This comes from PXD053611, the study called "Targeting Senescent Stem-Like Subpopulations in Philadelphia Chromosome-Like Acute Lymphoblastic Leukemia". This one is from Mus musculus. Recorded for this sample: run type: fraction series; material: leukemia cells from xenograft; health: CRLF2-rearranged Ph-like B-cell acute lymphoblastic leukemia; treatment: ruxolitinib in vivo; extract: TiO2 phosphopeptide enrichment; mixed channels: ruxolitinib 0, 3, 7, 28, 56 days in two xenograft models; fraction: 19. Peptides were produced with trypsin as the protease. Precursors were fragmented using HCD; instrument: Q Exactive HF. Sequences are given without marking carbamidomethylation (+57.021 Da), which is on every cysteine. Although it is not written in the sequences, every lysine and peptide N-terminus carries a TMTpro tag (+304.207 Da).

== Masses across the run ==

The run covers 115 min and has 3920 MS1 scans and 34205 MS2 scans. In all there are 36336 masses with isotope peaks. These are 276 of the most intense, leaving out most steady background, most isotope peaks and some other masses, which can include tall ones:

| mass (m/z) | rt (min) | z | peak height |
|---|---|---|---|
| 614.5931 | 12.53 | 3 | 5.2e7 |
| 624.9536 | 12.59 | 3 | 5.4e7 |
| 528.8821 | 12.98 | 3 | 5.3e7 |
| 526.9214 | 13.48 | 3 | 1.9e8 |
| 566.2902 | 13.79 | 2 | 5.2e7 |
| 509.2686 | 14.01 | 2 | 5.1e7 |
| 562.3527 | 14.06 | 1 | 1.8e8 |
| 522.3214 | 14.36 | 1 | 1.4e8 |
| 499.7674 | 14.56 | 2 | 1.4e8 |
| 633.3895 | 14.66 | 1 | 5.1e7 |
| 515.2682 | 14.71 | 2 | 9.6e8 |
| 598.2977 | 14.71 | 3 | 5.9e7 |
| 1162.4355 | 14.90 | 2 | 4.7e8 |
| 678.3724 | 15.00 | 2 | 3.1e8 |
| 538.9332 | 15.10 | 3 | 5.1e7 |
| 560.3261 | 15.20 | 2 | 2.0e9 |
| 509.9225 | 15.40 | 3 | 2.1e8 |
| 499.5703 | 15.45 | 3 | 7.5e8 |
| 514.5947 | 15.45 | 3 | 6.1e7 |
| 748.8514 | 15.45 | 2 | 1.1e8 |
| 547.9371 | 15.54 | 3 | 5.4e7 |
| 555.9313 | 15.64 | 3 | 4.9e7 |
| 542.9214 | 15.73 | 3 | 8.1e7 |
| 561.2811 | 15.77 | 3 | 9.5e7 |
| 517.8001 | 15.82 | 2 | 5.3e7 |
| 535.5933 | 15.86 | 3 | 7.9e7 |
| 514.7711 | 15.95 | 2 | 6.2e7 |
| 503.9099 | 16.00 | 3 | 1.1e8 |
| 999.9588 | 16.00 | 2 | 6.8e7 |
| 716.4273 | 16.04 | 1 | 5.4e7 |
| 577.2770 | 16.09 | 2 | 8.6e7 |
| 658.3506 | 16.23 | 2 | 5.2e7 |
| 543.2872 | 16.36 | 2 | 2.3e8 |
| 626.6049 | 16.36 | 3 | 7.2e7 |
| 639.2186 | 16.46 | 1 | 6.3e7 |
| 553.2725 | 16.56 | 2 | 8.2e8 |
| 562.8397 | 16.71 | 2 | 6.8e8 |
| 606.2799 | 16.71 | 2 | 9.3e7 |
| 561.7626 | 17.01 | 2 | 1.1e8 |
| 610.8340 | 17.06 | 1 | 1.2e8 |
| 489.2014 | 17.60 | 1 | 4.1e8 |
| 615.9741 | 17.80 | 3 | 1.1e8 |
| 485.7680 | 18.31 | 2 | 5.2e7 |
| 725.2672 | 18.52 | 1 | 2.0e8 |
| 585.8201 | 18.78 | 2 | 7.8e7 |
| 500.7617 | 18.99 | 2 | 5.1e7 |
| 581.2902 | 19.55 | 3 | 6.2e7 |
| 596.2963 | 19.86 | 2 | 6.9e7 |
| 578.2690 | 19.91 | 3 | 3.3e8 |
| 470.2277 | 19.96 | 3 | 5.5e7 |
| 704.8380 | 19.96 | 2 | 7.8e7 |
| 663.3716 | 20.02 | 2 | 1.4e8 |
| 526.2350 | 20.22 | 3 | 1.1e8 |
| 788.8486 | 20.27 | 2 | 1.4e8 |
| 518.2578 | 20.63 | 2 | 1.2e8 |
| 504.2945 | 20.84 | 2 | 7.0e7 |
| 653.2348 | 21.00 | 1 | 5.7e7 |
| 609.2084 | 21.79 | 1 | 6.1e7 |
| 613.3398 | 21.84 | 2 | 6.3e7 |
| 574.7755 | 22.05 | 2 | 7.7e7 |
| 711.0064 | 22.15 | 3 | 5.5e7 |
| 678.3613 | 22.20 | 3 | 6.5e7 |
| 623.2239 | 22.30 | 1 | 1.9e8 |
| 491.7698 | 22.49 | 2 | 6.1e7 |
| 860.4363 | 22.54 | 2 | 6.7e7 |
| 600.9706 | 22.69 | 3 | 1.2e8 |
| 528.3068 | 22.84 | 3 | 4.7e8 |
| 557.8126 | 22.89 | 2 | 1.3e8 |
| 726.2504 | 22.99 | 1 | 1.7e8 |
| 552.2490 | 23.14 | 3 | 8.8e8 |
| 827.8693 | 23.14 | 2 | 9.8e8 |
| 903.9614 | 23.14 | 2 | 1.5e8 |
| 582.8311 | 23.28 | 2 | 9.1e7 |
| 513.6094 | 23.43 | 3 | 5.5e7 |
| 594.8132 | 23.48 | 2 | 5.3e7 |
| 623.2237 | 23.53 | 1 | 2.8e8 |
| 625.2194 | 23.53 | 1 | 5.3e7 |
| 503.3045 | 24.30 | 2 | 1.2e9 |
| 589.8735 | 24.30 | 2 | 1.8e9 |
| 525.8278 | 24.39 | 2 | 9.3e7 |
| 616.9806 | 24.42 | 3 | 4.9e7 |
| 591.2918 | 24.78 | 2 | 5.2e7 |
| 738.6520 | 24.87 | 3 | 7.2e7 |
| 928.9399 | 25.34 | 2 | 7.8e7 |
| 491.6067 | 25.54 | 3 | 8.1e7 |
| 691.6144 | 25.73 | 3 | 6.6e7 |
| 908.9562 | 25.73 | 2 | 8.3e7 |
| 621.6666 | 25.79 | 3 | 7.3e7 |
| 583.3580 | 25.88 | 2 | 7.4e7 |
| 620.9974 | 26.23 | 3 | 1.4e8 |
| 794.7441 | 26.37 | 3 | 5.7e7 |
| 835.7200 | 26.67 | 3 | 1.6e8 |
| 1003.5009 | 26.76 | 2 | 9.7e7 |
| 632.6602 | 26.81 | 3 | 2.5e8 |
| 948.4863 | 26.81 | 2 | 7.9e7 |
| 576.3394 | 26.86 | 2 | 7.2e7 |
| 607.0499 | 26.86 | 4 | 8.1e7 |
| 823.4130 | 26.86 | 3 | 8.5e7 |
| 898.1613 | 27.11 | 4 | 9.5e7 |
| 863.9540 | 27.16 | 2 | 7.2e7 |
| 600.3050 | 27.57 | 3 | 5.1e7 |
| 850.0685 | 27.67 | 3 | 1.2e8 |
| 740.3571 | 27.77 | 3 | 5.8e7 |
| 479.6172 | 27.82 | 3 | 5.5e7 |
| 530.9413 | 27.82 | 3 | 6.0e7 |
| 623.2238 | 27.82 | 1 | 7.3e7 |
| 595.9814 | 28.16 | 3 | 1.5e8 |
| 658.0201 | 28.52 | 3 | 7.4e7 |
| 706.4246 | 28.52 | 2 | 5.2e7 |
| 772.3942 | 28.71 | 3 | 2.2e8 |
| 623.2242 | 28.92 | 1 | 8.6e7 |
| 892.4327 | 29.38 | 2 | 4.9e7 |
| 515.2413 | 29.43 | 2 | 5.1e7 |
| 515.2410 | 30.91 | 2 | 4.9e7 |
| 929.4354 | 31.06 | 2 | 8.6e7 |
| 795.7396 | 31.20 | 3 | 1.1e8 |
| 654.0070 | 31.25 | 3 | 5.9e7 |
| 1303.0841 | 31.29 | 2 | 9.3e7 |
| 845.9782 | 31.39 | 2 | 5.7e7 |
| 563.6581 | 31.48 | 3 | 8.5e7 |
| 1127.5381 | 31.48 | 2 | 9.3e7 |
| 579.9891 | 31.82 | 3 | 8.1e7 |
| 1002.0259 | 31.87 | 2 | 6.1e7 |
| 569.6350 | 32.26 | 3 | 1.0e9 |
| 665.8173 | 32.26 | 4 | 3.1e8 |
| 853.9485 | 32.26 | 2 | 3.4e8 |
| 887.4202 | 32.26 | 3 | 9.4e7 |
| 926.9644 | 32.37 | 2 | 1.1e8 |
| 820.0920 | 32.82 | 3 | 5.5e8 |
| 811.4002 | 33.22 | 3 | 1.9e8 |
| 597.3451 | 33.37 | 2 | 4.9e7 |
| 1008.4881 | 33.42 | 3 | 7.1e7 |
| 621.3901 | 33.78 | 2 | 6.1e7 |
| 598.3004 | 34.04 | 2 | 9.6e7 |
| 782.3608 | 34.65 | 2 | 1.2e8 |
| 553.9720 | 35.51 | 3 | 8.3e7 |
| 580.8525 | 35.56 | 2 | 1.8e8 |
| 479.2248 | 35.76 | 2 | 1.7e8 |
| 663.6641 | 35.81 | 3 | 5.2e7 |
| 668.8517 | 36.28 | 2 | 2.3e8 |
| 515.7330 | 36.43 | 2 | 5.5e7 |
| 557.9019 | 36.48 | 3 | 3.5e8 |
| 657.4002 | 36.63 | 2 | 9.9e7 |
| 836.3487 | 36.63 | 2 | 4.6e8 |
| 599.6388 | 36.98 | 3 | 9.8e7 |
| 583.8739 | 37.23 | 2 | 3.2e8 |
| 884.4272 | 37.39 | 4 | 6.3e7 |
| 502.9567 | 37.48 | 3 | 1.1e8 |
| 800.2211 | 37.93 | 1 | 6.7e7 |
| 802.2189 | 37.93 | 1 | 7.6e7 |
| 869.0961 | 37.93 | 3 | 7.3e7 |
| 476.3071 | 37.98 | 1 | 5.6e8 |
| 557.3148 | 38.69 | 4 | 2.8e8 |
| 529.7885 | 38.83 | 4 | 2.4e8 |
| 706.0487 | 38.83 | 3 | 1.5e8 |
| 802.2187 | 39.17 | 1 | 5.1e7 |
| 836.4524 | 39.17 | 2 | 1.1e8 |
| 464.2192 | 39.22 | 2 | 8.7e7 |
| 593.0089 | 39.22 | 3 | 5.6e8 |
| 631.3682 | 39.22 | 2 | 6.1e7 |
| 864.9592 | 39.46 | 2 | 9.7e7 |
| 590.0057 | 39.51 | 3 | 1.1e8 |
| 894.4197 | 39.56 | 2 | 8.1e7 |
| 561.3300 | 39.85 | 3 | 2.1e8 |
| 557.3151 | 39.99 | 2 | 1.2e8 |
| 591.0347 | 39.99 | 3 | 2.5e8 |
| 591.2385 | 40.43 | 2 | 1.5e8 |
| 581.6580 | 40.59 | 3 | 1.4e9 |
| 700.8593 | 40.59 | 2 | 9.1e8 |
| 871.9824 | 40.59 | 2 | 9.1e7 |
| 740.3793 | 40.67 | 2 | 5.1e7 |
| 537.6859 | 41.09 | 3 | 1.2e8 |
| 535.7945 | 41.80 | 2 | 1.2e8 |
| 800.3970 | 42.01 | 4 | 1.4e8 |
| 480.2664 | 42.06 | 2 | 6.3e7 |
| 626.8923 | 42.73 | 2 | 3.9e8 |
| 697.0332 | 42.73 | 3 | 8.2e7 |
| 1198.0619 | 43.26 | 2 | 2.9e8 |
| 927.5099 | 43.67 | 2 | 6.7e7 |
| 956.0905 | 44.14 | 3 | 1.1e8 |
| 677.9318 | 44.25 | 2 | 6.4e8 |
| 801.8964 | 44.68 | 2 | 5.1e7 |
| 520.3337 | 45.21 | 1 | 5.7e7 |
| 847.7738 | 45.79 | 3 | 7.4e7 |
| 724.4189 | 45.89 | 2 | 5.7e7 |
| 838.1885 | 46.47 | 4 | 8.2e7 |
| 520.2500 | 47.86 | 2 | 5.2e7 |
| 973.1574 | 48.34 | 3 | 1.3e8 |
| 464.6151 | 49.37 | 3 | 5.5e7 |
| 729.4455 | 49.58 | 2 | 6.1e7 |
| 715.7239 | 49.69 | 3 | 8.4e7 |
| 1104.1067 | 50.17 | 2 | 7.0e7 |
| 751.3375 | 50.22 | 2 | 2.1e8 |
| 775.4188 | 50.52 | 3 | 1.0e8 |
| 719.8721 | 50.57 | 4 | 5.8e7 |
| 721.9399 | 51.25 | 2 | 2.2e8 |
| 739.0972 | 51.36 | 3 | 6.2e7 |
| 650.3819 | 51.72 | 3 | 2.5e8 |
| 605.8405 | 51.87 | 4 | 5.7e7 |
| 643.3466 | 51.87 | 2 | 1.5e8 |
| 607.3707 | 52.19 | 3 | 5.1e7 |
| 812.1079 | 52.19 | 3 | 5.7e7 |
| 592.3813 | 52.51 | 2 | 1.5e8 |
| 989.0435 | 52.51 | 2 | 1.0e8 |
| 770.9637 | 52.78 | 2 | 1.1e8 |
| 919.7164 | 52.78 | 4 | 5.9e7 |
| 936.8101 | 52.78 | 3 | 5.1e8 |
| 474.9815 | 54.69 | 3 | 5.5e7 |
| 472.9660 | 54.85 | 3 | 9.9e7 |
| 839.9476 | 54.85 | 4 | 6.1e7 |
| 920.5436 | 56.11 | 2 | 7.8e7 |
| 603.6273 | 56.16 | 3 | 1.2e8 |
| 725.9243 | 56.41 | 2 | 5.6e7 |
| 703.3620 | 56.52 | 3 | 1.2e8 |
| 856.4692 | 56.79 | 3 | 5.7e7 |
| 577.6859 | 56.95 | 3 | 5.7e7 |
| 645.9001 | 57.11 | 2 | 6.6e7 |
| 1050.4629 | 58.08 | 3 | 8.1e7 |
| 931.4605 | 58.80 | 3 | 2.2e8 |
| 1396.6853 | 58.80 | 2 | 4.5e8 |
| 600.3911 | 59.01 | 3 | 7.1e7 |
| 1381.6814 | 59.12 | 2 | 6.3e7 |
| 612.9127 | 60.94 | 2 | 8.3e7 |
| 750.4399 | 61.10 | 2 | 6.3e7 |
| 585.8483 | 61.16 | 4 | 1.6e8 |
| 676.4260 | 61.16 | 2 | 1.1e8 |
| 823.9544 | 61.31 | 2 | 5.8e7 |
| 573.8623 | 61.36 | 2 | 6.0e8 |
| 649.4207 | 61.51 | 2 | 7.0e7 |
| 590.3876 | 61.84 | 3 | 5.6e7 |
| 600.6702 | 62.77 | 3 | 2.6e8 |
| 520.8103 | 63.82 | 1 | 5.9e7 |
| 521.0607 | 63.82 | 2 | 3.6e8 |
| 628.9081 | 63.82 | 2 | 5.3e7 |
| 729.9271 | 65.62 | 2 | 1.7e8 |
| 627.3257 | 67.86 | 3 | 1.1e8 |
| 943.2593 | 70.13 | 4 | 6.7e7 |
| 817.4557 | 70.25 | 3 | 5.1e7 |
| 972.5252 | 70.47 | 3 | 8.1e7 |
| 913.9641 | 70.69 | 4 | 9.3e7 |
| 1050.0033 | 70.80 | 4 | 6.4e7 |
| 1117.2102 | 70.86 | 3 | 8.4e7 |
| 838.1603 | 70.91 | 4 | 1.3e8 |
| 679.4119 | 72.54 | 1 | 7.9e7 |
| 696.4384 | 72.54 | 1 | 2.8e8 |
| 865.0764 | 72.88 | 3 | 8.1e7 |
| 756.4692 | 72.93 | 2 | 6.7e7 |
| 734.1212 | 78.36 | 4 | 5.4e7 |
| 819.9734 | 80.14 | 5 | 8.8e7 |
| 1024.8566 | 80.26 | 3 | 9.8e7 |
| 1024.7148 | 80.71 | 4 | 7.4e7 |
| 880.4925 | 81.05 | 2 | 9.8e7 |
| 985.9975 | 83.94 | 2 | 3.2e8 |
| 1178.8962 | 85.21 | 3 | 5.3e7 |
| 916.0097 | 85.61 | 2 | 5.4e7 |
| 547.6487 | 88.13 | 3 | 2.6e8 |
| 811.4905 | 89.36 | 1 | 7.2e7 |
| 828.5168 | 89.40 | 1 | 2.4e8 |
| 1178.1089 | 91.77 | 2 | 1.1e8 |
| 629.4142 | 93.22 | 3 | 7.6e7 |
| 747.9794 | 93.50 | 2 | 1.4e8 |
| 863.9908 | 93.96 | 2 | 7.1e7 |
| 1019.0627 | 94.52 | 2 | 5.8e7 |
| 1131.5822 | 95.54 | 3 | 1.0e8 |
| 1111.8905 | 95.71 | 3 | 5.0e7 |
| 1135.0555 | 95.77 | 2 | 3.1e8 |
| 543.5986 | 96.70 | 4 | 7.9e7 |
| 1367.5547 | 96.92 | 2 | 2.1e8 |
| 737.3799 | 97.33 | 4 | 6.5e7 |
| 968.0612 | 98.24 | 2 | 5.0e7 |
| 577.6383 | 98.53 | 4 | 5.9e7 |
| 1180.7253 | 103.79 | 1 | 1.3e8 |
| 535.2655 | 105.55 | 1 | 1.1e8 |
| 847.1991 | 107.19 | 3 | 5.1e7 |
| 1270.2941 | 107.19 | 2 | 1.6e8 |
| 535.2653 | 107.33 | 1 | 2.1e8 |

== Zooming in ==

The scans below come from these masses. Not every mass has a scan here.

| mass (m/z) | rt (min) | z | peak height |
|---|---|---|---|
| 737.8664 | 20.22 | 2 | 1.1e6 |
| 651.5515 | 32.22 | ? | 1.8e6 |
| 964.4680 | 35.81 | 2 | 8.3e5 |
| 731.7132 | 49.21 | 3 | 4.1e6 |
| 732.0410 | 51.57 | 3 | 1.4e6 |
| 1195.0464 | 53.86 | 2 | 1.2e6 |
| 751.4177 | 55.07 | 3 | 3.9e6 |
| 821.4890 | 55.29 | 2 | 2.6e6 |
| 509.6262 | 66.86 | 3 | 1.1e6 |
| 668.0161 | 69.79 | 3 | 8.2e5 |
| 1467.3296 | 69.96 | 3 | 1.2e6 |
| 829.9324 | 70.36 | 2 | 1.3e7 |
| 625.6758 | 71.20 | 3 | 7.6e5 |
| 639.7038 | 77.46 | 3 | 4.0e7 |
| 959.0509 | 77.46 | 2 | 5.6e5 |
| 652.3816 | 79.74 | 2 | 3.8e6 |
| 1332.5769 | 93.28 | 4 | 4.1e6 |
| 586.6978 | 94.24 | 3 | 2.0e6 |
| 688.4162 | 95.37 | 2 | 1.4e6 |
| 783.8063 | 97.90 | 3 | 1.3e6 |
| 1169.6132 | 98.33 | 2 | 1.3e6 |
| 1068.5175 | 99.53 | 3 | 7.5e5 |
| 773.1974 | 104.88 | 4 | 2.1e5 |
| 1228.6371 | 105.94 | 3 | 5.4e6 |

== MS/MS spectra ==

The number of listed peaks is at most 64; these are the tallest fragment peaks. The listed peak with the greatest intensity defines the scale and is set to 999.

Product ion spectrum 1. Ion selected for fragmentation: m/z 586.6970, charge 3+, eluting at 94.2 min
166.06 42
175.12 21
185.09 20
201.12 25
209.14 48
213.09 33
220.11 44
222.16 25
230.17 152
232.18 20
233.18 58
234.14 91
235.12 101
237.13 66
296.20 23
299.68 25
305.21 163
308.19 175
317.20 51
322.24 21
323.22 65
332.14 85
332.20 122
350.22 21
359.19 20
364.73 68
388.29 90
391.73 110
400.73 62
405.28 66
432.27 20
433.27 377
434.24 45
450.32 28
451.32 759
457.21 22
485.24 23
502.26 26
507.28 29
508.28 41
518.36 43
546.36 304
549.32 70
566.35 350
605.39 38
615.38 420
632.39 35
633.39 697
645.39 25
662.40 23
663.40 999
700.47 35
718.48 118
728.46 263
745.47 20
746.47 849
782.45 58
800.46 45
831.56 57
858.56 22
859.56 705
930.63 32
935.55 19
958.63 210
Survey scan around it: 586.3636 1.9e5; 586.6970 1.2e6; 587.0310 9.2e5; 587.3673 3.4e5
Proposed peptide: QLSILVHPDK
Probability correct: 99%
Explained peaks: [(185.09, "internal-PD-CO"), (201.12, "internal-LS"), (209.14, "internal-VH-CO"), (213.09, "internal-PD"), (235.12, "internal-HP"), (237.13, "internal-VH"), (305.21, "whole tag"), (332.20, "y3++"), (350.22, "internal-LVH"), (391.73, "y4-H2O++"), (400.73, "y4++"), (405.28, "a1"), (433.27, "b1"), (451.32, "y1"), (518.36, "a2"), (546.36, "b2"), (549.32, "y2-NH3"), (566.35, "y2"), (605.39, "a3"), (615.38, "b3-H2O"), (633.39, "b3"), (645.39, "y3-H2O"), (663.40, "y3"), (718.48, "a4"), (728.46, "b4-H2O"), (746.47, "b4"), (782.45, "y4-H2O"), (800.46, "y4"), (831.56, "a5"), (859.56, "b5"), (930.63, "a6"), (958.63, "b6")]

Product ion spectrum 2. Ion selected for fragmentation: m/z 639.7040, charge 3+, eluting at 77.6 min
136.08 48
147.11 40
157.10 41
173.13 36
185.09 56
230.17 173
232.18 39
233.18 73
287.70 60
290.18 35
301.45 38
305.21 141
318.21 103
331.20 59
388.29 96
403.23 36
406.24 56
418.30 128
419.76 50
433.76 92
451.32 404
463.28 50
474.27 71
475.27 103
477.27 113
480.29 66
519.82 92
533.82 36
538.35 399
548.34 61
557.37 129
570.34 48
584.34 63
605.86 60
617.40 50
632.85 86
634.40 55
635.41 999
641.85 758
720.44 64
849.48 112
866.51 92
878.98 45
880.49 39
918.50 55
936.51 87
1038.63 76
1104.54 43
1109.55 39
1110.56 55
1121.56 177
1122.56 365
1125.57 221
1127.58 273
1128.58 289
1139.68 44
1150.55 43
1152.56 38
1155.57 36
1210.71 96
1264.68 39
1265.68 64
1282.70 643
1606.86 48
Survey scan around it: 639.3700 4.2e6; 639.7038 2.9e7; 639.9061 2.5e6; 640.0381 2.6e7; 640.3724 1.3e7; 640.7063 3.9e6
Proposed peptide: IRYESLTDPSK
Probability correct: 99%
Explained peaks: [(136.08, "Imm-Y"), (157.10, "internal-PS-CO"), (185.09, "internal-PS"), (287.70, "b2++"), (305.21, "whole tag"), (318.21, "y3++"), (418.30, "b1"), (433.76, "b4++"), (451.32, "y1"), (474.27, "y6-NH3++"), (477.27, "b5++"), (533.82, "b6++"), (538.35, "y2"), (557.37, "b2-NH3"), (584.34, "b7++"), (617.40, "y3-H2O"), (632.85, "b8-H2O++"), (635.41, "y3"), (641.85, "b8++"), (720.44, "b3-NH3"), (849.48, "b4-NH3"), (866.51, "b4"), (936.51, "b5-NH3"), (1264.68, "b8-H2O"), (1265.68, "b8-NH3"), (1282.70, "b8")]

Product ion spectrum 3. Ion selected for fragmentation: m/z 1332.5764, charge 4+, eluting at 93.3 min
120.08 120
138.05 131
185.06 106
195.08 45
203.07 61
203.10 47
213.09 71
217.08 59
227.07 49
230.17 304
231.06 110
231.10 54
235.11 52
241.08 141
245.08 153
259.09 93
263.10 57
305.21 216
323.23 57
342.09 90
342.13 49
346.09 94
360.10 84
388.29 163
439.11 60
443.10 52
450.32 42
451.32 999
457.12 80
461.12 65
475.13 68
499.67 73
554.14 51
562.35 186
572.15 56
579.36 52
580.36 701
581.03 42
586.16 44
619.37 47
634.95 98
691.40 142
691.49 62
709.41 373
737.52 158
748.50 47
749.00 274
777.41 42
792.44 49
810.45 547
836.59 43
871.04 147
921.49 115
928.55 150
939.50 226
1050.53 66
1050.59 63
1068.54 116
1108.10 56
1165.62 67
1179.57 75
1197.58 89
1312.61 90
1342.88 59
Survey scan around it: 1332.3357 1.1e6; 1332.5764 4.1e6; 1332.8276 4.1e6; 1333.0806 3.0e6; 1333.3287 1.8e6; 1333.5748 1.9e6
Proposed peptide: KVKLDEDDEDDDEDDEDDEDDDDDDFDEEETEEK selected as M+1
Probability correct: 99%
Explained peaks: [(120.08, "Imm-F"), (203.07, "internal-DD-CO"), (203.10, "internal-ET-CO"), (213.09, "internal-ET-H2O"), (217.08, "internal-DE-CO"), (227.07, "internal-DE-H2O"), (231.06, "internal-DD"), (231.10, "internal-ET"), (235.11, "internal-DF-CO"), (241.08, "internal-EE-H2O"), (245.08, "internal-DE"), (259.09, "internal-EE"), (263.10, "internal-DF"), (305.21, "whole tag"), (342.09, "internal-DED-H2O"), (346.09, "internal-DDD"), (360.10, "internal-DED"), (451.32, "y1"), (461.12, "internal-DDDD"), (475.13, "internal-DEDD"), (499.67, "b5+++"), (562.35, "y2-H2O"), (580.36, "y2"), (581.03, "b7+++"), (619.37, "b8+++"), (634.95, "b3++"), (691.40, "y3-H2O"), (691.49, "b4++"), (709.41, "y3"), (737.52, "b1"), (749.00, "b5++"), (777.41, "b12+++"), (792.44, "y4-H2O"), (810.45, "y4"), (836.59, "b2"), (871.04, "b7++"), (921.49, "y5-H2O"), (928.55, "b8++"), (939.50, "y5"), (1050.53, "y6-H2O"), (1050.59, "b10++"), (1068.54, "y6"), (1108.10, "b11++"), (1165.62, "b12++"), (1179.57, "y7-H2O"), (1197.58, "y7"), (1312.61, "y8")]

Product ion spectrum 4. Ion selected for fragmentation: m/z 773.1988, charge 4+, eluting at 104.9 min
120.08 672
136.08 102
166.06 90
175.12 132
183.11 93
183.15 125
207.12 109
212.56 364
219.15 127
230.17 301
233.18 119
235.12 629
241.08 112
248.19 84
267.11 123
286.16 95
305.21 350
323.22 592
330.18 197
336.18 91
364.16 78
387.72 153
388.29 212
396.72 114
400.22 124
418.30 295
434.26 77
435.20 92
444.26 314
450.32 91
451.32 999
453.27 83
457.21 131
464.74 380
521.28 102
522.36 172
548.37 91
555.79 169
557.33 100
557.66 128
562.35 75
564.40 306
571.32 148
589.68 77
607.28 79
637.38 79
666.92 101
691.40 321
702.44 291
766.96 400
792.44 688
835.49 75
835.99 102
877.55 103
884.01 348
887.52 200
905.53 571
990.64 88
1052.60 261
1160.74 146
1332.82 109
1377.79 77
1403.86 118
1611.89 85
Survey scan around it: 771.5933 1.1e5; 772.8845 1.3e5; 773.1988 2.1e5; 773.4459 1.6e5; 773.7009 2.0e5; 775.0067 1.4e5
Proposed peptide: ISGETIFVTAPHEATAGIIGVNRK
Probability correct: 99%
Explained peaks: [(120.08, "Imm-F"), (207.12, "internal-PH-CO"), (235.12, "internal-PH"), (267.11, "internal-HE"), (305.21, "whole tag"), (364.16, "internal-PHE"), (418.30, "b1"), (435.20, "internal-APHE"), (451.32, "y1"), (557.33, "y13+++"), (557.66, "y13+++ iso1"), (562.35, "b3"), (589.68, "y14+++"), (607.28, "internal-PHEATA"), (666.92, "y10++"), (691.40, "b4"), (702.44, "y11++"), (766.96, "y12++"), (792.44, "b5"), (835.49, "y13++"), (835.99, "y13++ iso1"), (877.55, "y5"), (884.01, "y14++"), (887.52, "b6-H2O"), (905.53, "b6"), (990.64, "y6"), (1052.60, "b7"), (1160.74, "y8"), (1332.82, "y10"), (1403.86, "y11")]

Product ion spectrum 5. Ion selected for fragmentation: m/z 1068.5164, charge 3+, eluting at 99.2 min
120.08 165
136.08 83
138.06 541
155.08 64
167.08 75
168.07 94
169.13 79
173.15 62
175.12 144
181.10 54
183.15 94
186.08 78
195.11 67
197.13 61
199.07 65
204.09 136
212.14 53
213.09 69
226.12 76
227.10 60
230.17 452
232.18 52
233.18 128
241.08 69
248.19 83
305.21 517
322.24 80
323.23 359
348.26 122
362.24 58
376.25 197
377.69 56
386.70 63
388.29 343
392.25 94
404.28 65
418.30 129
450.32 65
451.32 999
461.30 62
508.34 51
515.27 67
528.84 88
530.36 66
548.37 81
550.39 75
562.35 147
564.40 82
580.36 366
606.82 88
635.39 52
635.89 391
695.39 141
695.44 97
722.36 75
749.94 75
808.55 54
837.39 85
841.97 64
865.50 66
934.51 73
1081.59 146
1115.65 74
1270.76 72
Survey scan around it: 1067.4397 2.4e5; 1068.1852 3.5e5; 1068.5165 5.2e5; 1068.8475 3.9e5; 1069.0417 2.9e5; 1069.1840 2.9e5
Proposed peptide: AKFTVDLDS[+79.9663]DEDFS[+79.9663]GLDEK
Probability correct: 99%
Explained peaks: [(120.08, "Imm-F"), (305.21, "whole tag"), (348.26, "a1"), (376.25, "b1"), (451.32, "y1"), (528.84, "b4++"), (562.35, "y2-H2O"), (580.36, "y2"), (635.89, "b6++"), (695.39, "y3"), (749.94, "b8++"), (808.55, "b2"), (841.97, "b10-H3PO4++"), (865.50, "y5"), (934.51, "y6-H3PO4"), (1081.59, "y7-H3PO4"), (1270.76, "b6")]

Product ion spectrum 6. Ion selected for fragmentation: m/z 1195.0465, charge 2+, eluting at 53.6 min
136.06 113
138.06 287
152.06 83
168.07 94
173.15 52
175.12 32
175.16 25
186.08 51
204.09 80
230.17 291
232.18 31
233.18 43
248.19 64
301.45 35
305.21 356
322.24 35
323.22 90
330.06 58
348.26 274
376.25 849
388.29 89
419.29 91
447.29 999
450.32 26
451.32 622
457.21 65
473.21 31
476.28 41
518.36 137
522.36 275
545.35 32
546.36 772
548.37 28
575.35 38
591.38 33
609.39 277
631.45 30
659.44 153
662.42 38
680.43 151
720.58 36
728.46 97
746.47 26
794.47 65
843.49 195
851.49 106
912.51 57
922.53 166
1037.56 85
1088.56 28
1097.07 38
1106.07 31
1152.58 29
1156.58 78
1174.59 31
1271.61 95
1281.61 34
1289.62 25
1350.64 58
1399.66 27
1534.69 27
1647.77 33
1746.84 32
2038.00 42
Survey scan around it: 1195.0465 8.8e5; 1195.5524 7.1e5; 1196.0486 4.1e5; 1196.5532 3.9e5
Proposed peptide: AAVLS[+79.9663]DS[+79.9663]EDDAGNASAK
Probability correct: 99%
Explained peaks: [(305.21, "whole tag"), (348.26, "a1"), (376.25, "b1"), (419.29, "a2"), (447.29, "b2"), (451.32, "y1"), (518.36, "a3"), (522.36, "y2"), (546.36, "b3"), (591.38, "y3-H2O"), (609.39, "y3"), (631.45, "a4"), (659.44, "b4"), (662.42, "y4-H2O"), (680.43, "y4"), (728.46, "b5-H3PO4"), (794.47, "y5"), (843.49, "b6-H3PO4"), (851.49, "y6"), (922.53, "y7"), (1037.56, "y8"), (1152.58, "y9"), (1281.61, "y10"), (1350.64, "y11-H3PO4")]

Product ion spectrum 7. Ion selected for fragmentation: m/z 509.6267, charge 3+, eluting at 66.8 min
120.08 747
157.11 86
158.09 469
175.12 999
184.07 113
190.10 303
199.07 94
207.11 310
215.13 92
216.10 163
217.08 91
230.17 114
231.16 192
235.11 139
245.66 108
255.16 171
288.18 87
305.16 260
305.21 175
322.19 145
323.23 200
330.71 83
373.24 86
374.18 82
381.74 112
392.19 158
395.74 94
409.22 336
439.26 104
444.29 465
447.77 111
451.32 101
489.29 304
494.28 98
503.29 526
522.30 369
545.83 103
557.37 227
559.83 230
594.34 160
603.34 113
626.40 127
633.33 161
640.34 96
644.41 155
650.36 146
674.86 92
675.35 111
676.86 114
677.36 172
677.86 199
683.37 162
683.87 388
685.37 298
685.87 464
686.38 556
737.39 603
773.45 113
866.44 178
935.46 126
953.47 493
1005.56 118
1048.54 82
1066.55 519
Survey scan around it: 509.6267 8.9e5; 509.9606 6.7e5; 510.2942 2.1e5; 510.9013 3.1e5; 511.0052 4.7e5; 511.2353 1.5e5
Proposed peptide: RLSESQLSFR
Probability correct: 99%
Explained peaks: [(120.08, "Imm-F"), (157.11, "y1-H2O"), (158.09, "y1-NH3"), (175.12, "y1"), (199.07, "internal-SE-H2O"), (207.11, "internal-SF-CO"), (216.10, "internal-SQ"), (217.08, "internal-SE"), (231.16, "b1++"), (235.11, "internal-SF"), (305.16, "y2-NH3"), (305.21, "whole tag"), (322.19, "y2"), (392.19, "y3-NH3"), (395.74, "b4++"), (409.22, "y3"), (439.26, "b5++"), (494.28, "b6-H2O++"), (503.29, "b6++"), (522.30, "y4"), (557.37, "b2-NH3"), (559.83, "b7++"), (594.34, "b8-H2O++"), (603.34, "b8++"), (633.33, "y5-NH3"), (644.41, "b3-NH3"), (650.36, "y5"), (737.39, "y6"), (773.45, "b4-NH3"), (866.44, "y7"), (935.46, "y8-H2O"), (953.47, "y8"), (1005.56, "b6"), (1048.54, "y9-H2O"), (1066.55, "y9")]

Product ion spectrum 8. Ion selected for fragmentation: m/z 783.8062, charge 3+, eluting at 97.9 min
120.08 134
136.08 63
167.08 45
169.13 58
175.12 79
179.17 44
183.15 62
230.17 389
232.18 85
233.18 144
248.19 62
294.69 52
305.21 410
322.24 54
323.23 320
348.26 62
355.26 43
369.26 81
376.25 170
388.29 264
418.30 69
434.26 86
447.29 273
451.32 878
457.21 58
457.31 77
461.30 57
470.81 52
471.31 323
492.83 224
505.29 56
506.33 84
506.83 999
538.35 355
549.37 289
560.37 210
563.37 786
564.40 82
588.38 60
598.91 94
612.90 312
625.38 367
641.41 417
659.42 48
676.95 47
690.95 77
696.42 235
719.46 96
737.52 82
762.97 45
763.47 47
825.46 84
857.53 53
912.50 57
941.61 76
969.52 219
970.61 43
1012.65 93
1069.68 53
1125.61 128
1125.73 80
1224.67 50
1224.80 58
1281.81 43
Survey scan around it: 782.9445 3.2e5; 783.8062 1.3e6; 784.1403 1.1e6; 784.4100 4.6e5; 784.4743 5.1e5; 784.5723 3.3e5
Proposed peptide: KGFALVGVGSEASSK
Probability correct: 99%
Explained peaks: [(120.08, "Imm-F"), (305.21, "whole tag"), (369.26, "b1++"), (451.32, "y1"), (471.31, "b3++"), (506.83, "b4++"), (538.35, "y2"), (563.37, "b5++"), (612.90, "b6++"), (625.38, "y3"), (641.41, "b7++"), (690.95, "b8++"), (696.42, "y4"), (719.46, "b9++"), (737.52, "b1"), (762.97, "b10++"), (825.46, "y5"), (912.50, "y6"), (941.61, "b3"), (969.52, "y7"), (1012.65, "b4"), (1125.61, "y9"), (1125.73, "b5"), (1224.67, "y10"), (1224.80, "b6"), (1281.81, "b7")]

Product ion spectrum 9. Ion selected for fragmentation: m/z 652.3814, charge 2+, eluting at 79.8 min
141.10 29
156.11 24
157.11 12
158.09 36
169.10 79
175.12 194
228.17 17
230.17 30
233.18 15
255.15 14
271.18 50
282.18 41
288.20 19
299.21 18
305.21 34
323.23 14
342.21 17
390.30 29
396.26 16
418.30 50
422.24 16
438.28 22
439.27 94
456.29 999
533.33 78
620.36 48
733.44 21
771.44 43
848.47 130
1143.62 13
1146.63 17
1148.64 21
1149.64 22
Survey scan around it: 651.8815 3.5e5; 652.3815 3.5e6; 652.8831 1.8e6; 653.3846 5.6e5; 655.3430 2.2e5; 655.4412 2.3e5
Proposed peptide: LDSIDPALR
Probability correct: 99%
Explained peaks: [(141.10, "internal-PA-CO"), (157.11, "y1-H2O"), (158.09, "y1-NH3"), (169.10, "internal-PA"), (175.12, "y1"), (271.18, "y2-NH3"), (282.18, "internal-PAL"), (288.20, "y2"), (305.21, "whole tag"), (342.21, "y3-NH3"), (390.30, "a1"), (418.30, "b1"), (438.28, "y4-H2O"), (439.27, "y4-NH3"), (456.29, "y4"), (533.33, "b2"), (620.36, "b3"), (733.44, "b4"), (771.44, "y7"), (848.47, "b5")]

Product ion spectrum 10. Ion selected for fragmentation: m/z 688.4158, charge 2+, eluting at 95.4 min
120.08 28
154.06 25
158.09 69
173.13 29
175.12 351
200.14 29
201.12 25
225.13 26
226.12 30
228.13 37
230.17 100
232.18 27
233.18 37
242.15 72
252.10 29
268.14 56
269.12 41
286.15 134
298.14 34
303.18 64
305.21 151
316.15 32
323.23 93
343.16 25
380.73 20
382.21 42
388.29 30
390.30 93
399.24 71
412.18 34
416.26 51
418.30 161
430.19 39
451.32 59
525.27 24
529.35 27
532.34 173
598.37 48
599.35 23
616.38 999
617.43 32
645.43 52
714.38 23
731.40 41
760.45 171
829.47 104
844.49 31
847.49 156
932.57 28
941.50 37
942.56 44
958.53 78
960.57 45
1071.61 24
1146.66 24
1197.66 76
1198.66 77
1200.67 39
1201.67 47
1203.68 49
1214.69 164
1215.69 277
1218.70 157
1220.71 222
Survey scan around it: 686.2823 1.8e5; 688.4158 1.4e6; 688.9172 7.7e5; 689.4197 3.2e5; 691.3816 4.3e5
Proposed peptide: LNIDSIIQR
Probability correct: 99%
Explained peaks: [(158.09, "y1-NH3"), (173.13, "internal-SI-CO"), (175.12, "y1"), (200.14, "internal-NI-CO"), (201.12, "internal-SI"), (228.13, "internal-NI"), (242.15, "internal-IQ"), (286.15, "y2-NH3"), (298.14, "internal-IDS-H2O"), (303.18, "y2"), (305.21, "whole tag"), (316.15, "internal-IDS"), (343.16, "internal-NID"), (390.30, "a1"), (399.24, "y3-NH3"), (416.26, "y3"), (418.30, "b1"), (430.19, "internal-NIDS"), (529.35, "y4"), (532.34, "b2"), (598.37, "y5-H2O"), (599.35, "y5-NH3"), (616.38, "y5"), (617.43, "a3"), (645.43, "b3"), (714.38, "y6-NH3"), (731.40, "y6"), (760.45, "b4"), (829.47, "b5-H2O"), (844.49, "y7"), (847.49, "b5"), (932.57, "a6"), (941.50, "y8-NH3"), (942.56, "b6-H2O"), (958.53, "y8"), (960.57, "b6")]

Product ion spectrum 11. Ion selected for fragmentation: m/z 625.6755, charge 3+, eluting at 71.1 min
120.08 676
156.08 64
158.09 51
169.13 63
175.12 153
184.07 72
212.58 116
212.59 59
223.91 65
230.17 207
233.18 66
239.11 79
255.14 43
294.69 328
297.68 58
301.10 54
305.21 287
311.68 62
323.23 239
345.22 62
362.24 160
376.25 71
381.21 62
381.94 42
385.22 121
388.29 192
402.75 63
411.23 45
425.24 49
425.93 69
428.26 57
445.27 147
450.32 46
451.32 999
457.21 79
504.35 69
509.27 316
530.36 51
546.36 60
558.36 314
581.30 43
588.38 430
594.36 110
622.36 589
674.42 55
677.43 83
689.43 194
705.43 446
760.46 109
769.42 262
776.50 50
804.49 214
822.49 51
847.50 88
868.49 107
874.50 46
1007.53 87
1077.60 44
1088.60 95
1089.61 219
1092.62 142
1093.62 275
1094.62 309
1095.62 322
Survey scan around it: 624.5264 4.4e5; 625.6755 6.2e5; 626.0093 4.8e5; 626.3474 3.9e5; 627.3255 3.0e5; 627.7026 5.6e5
Proposed peptide: GM[+15.9949]IFVCSATHK
Probability correct: 99%
Explained peaks: [(120.08, "Imm-F"), (239.11, "internal-TH"), (294.69, "y2++"), (305.21, "whole tag"), (345.22, "y3++"), (362.24, "b1"), (445.27, "b2-CH4SO"), (451.32, "y1"), (509.27, "b2"), (558.36, "b3-CH4SO"), (588.38, "y2"), (594.36, "a3"), (622.36, "b3"), (689.43, "y3"), (705.43, "b4-CH4SO"), (760.46, "y4"), (769.42, "b4"), (804.49, "b5-CH4SO"), (847.50, "y5"), (868.49, "b5"), (1007.53, "y6")]

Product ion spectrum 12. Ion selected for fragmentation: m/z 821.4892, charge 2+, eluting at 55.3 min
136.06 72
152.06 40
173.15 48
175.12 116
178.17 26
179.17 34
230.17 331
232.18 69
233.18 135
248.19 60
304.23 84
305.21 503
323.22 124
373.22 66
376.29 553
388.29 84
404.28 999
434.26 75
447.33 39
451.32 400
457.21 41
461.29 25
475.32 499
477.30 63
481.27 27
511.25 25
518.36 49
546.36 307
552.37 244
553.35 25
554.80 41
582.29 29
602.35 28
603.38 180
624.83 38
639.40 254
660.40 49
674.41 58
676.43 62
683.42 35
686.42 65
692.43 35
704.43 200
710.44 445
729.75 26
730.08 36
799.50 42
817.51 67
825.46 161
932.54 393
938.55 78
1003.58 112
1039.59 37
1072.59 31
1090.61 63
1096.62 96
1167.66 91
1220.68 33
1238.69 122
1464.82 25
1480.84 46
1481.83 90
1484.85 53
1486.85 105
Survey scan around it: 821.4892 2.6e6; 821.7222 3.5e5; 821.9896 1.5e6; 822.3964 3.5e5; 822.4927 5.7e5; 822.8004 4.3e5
Proposed peptide: VAAGTLDASTK
Probability correct: 99%
Explained peaks: [(305.21, "whole tag"), (376.29, "a1"), (404.28, "b1"), (447.33, "a2"), (451.32, "y1"), (475.32, "b2"), (518.36, "a3"), (546.36, "b3"), (552.37, "y2"), (603.38, "b4"), (639.40, "y3"), (676.43, "a5"), (686.42, "b5-H2O"), (692.43, "y4-H2O"), (704.43, "b5"), (710.44, "y4"), (799.50, "b6-H2O"), (817.51, "b6"), (825.46, "y5"), (932.54, "b7"), (938.55, "y6"), (1003.58, "b8"), (1039.59, "y7"), (1072.59, "b9-H2O"), (1090.61, "b9"), (1096.62, "y8"), (1167.66, "y9"), (1220.68, "y10-H2O"), (1238.69, "y10")]

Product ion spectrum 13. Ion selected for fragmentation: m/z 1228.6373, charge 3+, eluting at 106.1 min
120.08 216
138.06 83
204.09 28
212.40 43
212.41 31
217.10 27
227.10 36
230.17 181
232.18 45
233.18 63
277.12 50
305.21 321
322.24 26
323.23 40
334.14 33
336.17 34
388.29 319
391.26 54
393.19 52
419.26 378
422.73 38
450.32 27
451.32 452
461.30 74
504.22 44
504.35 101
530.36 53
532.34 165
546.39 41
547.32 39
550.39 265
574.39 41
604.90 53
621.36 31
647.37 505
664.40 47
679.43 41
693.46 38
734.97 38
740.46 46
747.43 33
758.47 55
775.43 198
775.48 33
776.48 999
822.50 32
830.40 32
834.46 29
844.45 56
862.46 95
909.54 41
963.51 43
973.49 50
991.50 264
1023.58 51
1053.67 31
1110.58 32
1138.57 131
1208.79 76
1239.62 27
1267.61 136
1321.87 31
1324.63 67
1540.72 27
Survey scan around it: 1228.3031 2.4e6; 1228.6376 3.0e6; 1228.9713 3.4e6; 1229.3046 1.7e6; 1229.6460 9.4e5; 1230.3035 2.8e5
Proposed peptide: NIDQSEFEGFS[+79.9663]FVNSEFLKPEVK selected as M+1
Probability correct: 60%
Not ruled out: NIDQSEFEGFSFVNS[+79.9663]EFLKPEVK selected as M+1 35%
The fragments leave the site open.
Explained peaks for the first candidate: [(120.08, "Imm-F"), (227.10, "internal-PE"), (277.12, "internal-EF"), (305.21, "whole tag"), (334.14, "internal-FEG"), (391.26, "a1"), (419.26, "b1"), (451.32, "y1"), (504.35, "a2"), (530.36, "internal-KP"), (532.34, "b2"), (546.39, "internal-LK"), (550.39, "y2"), (604.90, "y5++"), (647.37, "b3"), (679.43, "y3"), (693.46, "internal-FLK"), (734.97, "y7++"), (747.43, "a4"), (758.47, "y4-H2O"), (775.43, "b4"), (776.48, "y4"), (822.50, "internal-EFLK"), (834.46, "a5"), (844.45, "b5-H2O"), (862.46, "b5"), (963.51, "a6"), (973.49, "b6-H2O"), (991.50, "b6"), (1110.58, "a7"), (1138.57, "b7"), (1208.79, "y5"), (1239.62, "a8"), (1267.61, "b8"), (1321.87, "y6"), (1324.63, "b9"), (1540.72, "b11-H3PO4")]

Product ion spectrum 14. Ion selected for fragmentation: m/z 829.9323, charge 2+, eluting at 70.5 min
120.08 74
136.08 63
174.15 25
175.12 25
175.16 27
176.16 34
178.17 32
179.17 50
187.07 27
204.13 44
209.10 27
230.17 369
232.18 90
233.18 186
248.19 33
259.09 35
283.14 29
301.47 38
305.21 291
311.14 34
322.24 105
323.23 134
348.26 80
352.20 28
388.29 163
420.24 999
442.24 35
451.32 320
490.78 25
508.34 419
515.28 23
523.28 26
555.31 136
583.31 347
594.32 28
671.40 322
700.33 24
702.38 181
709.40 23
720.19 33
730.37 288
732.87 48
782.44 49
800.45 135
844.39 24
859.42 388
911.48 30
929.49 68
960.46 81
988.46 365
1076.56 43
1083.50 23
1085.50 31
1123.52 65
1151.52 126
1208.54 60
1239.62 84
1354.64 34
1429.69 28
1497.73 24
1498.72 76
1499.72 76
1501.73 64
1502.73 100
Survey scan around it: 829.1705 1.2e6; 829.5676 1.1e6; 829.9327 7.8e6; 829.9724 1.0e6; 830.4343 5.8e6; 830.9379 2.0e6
Proposed peptide: DYFEEYGK
Probability correct: 99%
Explained peaks: [(120.08, "Imm-F"), (136.08, "Imm-Y"), (259.09, "internal-EE"), (283.14, "internal-YF-CO"), (305.21, "whole tag"), (311.14, "internal-YF"), (420.24, "b1"), (451.32, "y1"), (508.34, "y2"), (555.31, "a2"), (583.31, "b2"), (671.40, "y3"), (702.38, "a3"), (730.37, "b3"), (782.44, "y4-H2O"), (800.45, "y4"), (859.42, "b4"), (911.48, "y5-H2O"), (929.49, "y5"), (960.46, "a5"), (988.46, "b5"), (1076.56, "y6"), (1123.52, "a6"), (1151.52, "b6"), (1208.54, "b7"), (1239.62, "y7")]

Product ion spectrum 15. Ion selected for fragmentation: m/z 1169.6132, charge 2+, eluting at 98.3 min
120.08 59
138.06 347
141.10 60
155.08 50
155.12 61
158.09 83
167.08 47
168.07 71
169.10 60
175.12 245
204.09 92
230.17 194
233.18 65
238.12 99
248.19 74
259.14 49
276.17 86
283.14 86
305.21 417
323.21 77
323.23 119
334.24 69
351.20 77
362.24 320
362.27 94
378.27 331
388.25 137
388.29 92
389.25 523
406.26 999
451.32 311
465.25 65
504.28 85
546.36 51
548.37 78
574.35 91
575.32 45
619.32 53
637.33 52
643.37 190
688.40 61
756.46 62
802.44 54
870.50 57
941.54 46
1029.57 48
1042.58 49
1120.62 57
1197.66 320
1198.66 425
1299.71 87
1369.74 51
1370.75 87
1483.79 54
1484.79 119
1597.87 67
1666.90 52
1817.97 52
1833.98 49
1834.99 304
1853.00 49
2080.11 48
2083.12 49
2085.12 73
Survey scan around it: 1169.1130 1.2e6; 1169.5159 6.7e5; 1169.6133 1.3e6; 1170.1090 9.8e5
Proposed peptide: TPAS[+79.9663]INATPANINLADLTR selected as M+1
Probability correct: 99%
Explained peaks: [(141.10, "internal-PA-CO"), (158.09, "y1-NH3"), (169.10, "internal-PA"), (175.12, "y1"), (259.14, "y2-NH3"), (276.17, "y2"), (283.14, "internal-PAN"), (305.21, "whole tag"), (378.27, "a1"), (389.25, "y3"), (406.26, "b1"), (504.28, "y4"), (546.36, "a3"), (574.35, "b3"), (575.32, "y5"), (643.37, "b4-H3PO4"), (688.40, "y6"), (756.46, "b5-H3PO4"), (802.44, "y7"), (870.50, "b6-H3PO4"), (941.54, "b7-H3PO4"), (1029.57, "y9"), (1042.58, "b8-H3PO4"), (1197.66, "y11"), (1198.66, "y11 iso1"), (1369.74, "y13"), (1370.75, "y13 iso1"), (1483.79, "y14"), (1484.79, "y14 iso1"), (1833.98, "y18-H3PO4"), (1834.99, "y18-H3PO4 iso1")]

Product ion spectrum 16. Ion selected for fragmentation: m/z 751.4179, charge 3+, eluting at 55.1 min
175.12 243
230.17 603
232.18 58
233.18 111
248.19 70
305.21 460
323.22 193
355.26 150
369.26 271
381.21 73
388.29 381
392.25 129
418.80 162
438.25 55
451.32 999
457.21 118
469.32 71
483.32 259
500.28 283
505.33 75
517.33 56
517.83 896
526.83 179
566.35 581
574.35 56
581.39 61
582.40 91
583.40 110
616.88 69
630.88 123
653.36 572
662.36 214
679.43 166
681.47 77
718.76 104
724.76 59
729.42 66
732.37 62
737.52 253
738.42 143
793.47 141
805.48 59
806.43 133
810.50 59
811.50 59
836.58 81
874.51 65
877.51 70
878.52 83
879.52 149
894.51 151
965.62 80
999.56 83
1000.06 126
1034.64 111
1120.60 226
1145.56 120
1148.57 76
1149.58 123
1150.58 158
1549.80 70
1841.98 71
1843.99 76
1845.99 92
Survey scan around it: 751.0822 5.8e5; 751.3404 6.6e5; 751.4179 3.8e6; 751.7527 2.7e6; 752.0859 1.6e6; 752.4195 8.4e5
Proposed peptide: KVES[+79.9663]PETNIDK
Probability correct: 99%
Explained peaks: [(305.21, "whole tag"), (369.26, "b1++"), (418.80, "b2++"), (451.32, "y1"), (483.32, "b3++"), (517.83, "b4-H3PO4++"), (566.35, "y2"), (630.88, "b6-H3PO4++"), (679.43, "y3"), (718.76, "parent-H3PO4+++"), (737.52, "b1"), (738.42, "b8-H3PO4++"), (793.47, "y4"), (836.58, "b2"), (894.51, "y5")]

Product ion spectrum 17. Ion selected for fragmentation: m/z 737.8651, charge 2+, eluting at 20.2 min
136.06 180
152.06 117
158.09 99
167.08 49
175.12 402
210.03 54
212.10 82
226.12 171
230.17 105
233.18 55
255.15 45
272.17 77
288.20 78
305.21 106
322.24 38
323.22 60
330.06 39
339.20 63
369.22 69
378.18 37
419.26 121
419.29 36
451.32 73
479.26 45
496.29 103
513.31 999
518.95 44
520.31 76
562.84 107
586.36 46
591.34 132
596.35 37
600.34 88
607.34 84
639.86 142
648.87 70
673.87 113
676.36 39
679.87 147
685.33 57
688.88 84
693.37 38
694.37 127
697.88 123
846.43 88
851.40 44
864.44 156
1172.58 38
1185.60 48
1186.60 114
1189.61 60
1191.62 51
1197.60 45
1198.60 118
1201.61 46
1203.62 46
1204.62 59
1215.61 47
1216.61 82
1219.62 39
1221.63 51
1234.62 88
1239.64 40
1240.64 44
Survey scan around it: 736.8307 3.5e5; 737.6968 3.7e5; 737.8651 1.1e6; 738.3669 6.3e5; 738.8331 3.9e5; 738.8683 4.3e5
Proposed peptide: NTSSST[+79.9663]PQLR
Probability correct: 95%
Explained peaks: [(158.09, "y1-NH3"), (175.12, "y1"), (288.20, "y2"), (305.21, "whole tag"), (339.20, "internal-PQL"), (419.26, "b1"), (496.29, "y4-NH3"), (513.31, "y4"), (520.31, "b2"), (596.35, "y5-H3PO4"), (607.34, "b3"), (676.36, "b4-H2O"), (688.88, "parent-H3PO4++"), (694.37, "b4"), (864.44, "b6-H3PO4")]

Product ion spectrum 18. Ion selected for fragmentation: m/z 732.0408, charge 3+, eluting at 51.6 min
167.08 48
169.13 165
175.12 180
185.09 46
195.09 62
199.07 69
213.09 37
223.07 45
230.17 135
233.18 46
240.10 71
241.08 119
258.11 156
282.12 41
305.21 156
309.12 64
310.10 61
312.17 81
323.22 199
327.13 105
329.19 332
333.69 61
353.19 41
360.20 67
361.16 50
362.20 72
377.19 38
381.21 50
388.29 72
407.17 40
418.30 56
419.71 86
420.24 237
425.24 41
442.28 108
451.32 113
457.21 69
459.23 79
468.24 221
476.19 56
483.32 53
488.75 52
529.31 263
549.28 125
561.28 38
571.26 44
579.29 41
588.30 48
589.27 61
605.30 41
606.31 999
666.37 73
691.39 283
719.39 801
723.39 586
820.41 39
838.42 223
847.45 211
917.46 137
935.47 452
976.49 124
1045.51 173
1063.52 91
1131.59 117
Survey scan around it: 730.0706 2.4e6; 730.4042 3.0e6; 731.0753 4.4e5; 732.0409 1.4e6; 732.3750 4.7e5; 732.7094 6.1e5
Proposed peptide: DEGIQESPVPN[+0.9840]GHSLPGR
Probability correct: 99%
Explained peaks: [(167.08, "internal-SP-H2O"), (175.12, "y1"), (185.09, "internal-SP"), (195.09, "internal-GH"), (213.09, "internal-PN[+0.9840]"), (240.10, "internal-QE-H2O"), (258.11, "internal-QE"), (282.12, "internal-GHS"), (305.21, "whole tag"), (312.17, "y3-NH3"), (329.19, "y3"), (333.69, "y6++"), (353.19, "y7-H2O++"), (362.20, "y7++"), (381.21, "internal-SPVP"), (407.17, "internal-PN[+0.9840]GH"), (419.71, "y8++"), (420.24, "b1"), (442.28, "y4"), (459.23, "y9-H2O++"), (468.24, "y9++"), (529.31, "y5"), (549.28, "b2"), (588.30, "b3-H2O"), (606.31, "b3"), (666.37, "y6"), (691.39, "a4"), (719.39, "b4"), (723.39, "y7"), (820.41, "y8-H2O"), (838.42, "y8"), (847.45, "b5"), (917.46, "y9-H2O"), (935.47, "y9"), (976.49, "b6"), (1045.51, "b7-H2O"), (1063.52, "b7"), (1131.59, "y11")]

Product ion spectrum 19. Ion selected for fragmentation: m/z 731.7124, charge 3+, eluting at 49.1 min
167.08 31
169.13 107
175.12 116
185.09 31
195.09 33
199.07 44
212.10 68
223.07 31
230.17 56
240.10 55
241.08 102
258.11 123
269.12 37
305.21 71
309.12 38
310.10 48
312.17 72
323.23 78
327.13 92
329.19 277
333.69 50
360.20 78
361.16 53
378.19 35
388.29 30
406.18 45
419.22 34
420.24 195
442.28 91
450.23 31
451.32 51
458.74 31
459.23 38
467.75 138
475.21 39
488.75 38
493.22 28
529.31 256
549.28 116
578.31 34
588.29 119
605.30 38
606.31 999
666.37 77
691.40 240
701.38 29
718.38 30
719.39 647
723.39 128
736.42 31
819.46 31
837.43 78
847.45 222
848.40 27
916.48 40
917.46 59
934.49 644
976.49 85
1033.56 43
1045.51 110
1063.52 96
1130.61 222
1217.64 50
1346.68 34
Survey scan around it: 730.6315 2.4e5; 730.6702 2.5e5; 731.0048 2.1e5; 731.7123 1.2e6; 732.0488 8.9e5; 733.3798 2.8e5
Relative to scan 18, the neutral mass is about 0.99 Da lighter. The peaks in common include scan 18's b7, y1, y3, y4, y5, y6, y6++ and y7. Moved by the same mass, divided by the ion's charge: scan 18's y8 to 837.43, y8++ to 419.22, y9 to 934.49, y9++ to 467.75, y11 to 1130.61.
Proposed peptide: DEGIQESPVPNGHSLPGR
Probability correct: 99%
Explained peaks: [(167.08, "internal-SP-H2O"), (175.12, "y1"), (185.09, "internal-SP"), (195.09, "internal-GH"), (212.10, "internal-PN"), (240.10, "internal-QE-H2O"), (258.11, "internal-QE"), (269.12, "internal-PNG"), (305.21, "whole tag"), (312.17, "y3-NH3"), (329.19, "y3"), (333.69, "y6++"), (406.18, "internal-PNGH"), (419.22, "y8++"), (420.24, "b1"), (442.28, "y4"), (458.74, "y9-H2O++"), (459.23, "y9-NH3++"), (467.75, "y9++"), (493.22, "internal-PNGHS"), (529.31, "y5"), (549.28, "b2"), (578.31, "a3"), (588.29, "b3-H2O"), (606.31, "b3"), (666.37, "y6"), (691.40, "a4"), (701.38, "b4-H2O"), (719.39, "b4"), (723.39, "y7"), (819.46, "a5"), (837.43, "y8"), (847.45, "b5"), (916.48, "y9-H2O"), (917.46, "y9-NH3"), (934.49, "y9"), (976.49, "b6"), (1033.56, "y10"), (1045.51, "b7-H2O"), (1063.52, "b7"), (1130.61, "y11"), (1217.64, "y12"), (1346.68, "y13")]

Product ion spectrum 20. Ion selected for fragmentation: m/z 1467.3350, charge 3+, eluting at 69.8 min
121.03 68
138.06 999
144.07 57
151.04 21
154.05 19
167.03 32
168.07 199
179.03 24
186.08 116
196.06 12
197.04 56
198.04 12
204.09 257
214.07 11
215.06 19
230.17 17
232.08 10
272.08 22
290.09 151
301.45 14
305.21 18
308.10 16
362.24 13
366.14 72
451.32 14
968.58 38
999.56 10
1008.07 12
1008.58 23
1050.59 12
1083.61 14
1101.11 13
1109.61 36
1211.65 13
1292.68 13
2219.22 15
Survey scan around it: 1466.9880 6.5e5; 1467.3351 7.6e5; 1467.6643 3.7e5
Proposed peptide: GLNLTEDTYKPR, glycosylated (about 2385 Da of glycan, composition uncertain)
Probability correct: 90%
Explained peaks: [(138.06, "oxonium HexNAc fragment"), (144.07, "oxonium HexNAc fragment"), (168.07, "oxonium HexNAc-2H2O"), (186.08, "oxonium HexNAc-H2O"), (204.09, "oxonium HexNAc"), (305.21, "whole tag"), (362.24, "b1"), (366.14, "oxonium HexHexNAc"), (968.58, "y5"), (1008.07, "Y0++"), (1008.58, "Y0++ iso1"), (1083.61, "y6"), (1109.61, "Y1++")]

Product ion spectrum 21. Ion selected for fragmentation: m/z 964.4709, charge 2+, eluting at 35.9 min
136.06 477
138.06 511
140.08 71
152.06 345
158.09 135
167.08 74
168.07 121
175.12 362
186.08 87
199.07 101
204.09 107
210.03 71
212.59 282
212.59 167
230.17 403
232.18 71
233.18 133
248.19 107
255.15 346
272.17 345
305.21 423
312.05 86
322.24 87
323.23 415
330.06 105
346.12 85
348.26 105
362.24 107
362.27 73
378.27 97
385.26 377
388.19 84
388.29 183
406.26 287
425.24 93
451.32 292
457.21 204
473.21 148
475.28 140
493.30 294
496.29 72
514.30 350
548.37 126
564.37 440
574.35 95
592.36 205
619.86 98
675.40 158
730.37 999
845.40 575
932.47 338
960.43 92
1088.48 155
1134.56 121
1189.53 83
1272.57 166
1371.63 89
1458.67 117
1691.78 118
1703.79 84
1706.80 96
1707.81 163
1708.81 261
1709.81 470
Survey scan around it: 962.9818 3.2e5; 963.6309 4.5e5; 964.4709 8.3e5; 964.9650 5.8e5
Proposed peptide: TSVM[+15.9949]TQDDSEELPR
Probability correct: 99%
Explained peaks: [(158.09, "y1-NH3"), (175.12, "y1"), (255.15, "y2-NH3"), (272.17, "y2"), (305.21, "whole tag"), (346.12, "internal-SEE"), (378.27, "a1"), (385.26, "y3"), (406.26, "b1"), (475.28, "b2-H2O"), (493.30, "b2"), (496.29, "y4-H2O"), (514.30, "y4"), (564.37, "a3"), (574.35, "b3-H2O"), (592.36, "b3"), (675.40, "b4-CH4SO"), (730.37, "y6"), (845.40, "y7"), (932.47, "parent-CH4SO++"), (960.43, "y8"), (1088.48, "y9"), (1134.56, "b8-CH4SO"), (1189.53, "y10"), (1272.57, "y11-CH4SO"), (1371.63, "y12-CH4SO"), (1458.67, "y13-CH4SO")]

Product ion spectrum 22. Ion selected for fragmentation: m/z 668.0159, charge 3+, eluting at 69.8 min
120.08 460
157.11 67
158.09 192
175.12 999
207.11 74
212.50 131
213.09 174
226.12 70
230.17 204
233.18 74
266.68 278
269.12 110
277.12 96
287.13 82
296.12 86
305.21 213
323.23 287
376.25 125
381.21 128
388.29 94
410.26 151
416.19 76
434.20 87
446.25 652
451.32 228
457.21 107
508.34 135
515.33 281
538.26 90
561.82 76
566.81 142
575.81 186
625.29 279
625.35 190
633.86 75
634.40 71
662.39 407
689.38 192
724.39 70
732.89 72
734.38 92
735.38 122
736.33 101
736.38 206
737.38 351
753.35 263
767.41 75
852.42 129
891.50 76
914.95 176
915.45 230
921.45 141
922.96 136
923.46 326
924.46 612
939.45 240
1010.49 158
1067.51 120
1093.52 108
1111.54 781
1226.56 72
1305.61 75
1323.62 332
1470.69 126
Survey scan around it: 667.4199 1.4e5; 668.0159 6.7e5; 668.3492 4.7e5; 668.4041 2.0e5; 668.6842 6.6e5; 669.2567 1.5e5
Proposed peptide: ARFPDTASVQSSFER
Probability correct: 99%
Explained peaks: [(120.08, "Imm-F"), (157.11, "y1-H2O"), (158.09, "y1-NH3"), (175.12, "y1"), (213.09, "internal-PD"), (226.12, "y3++"), (266.68, "b2++"), (277.12, "internal-FE"), (287.13, "y2-NH3"), (305.21, "whole tag"), (376.25, "b1"), (434.20, "y3-NH3"), (446.25, "b5++"), (515.33, "b2-NH3"), (538.26, "y4"), (566.81, "b8-H2O++"), (575.81, "b8++"), (625.29, "y5"), (625.35, "b9++"), (662.39, "b3-NH3"), (689.38, "b10++"), (732.89, "b11++"), (736.33, "y6-NH3"), (753.35, "y6"), (767.41, "b12-H2O++"), (852.42, "y7"), (891.50, "b5"), (939.45, "y8"), (1010.49, "y9"), (1093.52, "y10-H2O"), (1111.54, "y10"), (1226.56, "y11"), (1305.61, "y12-H2O"), (1323.62, "y12"), (1470.69, "y13")]

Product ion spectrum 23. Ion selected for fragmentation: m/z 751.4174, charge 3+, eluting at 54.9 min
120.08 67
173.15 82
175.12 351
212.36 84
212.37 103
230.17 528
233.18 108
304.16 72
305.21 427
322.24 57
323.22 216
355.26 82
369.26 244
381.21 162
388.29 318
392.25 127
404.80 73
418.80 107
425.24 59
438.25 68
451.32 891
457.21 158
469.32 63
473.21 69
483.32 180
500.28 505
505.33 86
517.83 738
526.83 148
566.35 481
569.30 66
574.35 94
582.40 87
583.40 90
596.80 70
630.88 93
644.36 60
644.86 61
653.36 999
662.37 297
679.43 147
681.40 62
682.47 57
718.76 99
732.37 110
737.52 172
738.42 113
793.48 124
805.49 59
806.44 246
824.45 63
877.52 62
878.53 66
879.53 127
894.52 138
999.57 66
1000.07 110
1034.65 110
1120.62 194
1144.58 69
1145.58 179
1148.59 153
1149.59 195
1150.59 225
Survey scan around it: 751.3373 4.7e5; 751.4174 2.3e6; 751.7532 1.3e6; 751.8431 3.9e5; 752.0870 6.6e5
Same precursor as scan 16 and at about the same time. The peaks in common include scan 16's b1++, b2++, b3++, y1, y2, y3, y4 and y5.
Proposed peptide: KVES[+79.9663]PETNIDK
Probability correct: 99%
Explained peaks: [(305.21, "whole tag"), (369.26, "b1++"), (418.80, "b2++"), (451.32, "y1"), (483.32, "b3++"), (517.83, "b4-H3PO4++"), (566.35, "y2"), (630.88, "b6-H3PO4++"), (679.43, "y3"), (681.40, "b7-H3PO4++"), (718.76, "parent-H3PO4+++"), (737.52, "b1"), (738.42, "b8-H3PO4++"), (793.48, "y4"), (894.52, "y5"), (1034.65, "b4-H3PO4"), (1120.62, "y7")]

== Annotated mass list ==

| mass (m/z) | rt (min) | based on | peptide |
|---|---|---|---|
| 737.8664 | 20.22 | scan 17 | NTSSST[+79.9663]PQLR |
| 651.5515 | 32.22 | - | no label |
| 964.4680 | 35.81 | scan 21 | TSVM[+15.9949]TQDDSEELPR |
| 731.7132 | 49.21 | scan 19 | DEGIQESPVPNGHSLPGR |
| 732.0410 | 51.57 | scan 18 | DEGIQESPVPN[+0.9840]GHSLPGR |
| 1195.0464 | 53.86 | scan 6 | AAVLS[+79.9663]DS[+79.9663]EDDAGNASAK |
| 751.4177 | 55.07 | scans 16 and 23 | KVES[+79.9663]PETNIDK |
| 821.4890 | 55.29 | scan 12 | VAAGTLDASTK |
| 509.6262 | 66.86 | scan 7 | RLSESQLSFR |
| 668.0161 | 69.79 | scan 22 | ARFPDTASVQSSFER |
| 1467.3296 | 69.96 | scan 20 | GLNLTEDTYKPR with an N-glycan of about 2385 Da, composition not settled |
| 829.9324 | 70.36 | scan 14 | DYFEEYGK |
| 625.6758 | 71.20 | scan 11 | GM[+15.9949]IFVCSATHK |
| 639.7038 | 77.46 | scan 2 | IRYESLTDPSK |
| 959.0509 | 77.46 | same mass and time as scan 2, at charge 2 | IRYESLTDPSK |
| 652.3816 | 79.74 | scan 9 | LDSIDPALR |
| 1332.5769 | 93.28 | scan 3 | KVKLDEDDEDDDEDDEDDEDDDDDDFDEEETEEK selected as M+1 |
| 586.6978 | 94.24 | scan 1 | QLSILVHPDK |
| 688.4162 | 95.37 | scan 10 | LNIDSIIQR |
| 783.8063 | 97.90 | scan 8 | KGFALVGVGSEASSK |
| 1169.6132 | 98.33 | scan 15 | TPAS[+79.9663]INATPANINLADLTR selected as M+1 |
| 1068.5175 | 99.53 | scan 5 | AKFTVDLDS[+79.9663]DEDFS[+79.9663]GLDEK |
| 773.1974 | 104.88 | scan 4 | ISGETIFVTAPHEATAGIIGVNRK |
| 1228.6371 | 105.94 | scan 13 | NIDQSEFEGFS[+79.9663]FVNSEFLKPEVK selected as M+1 (site uncertain) |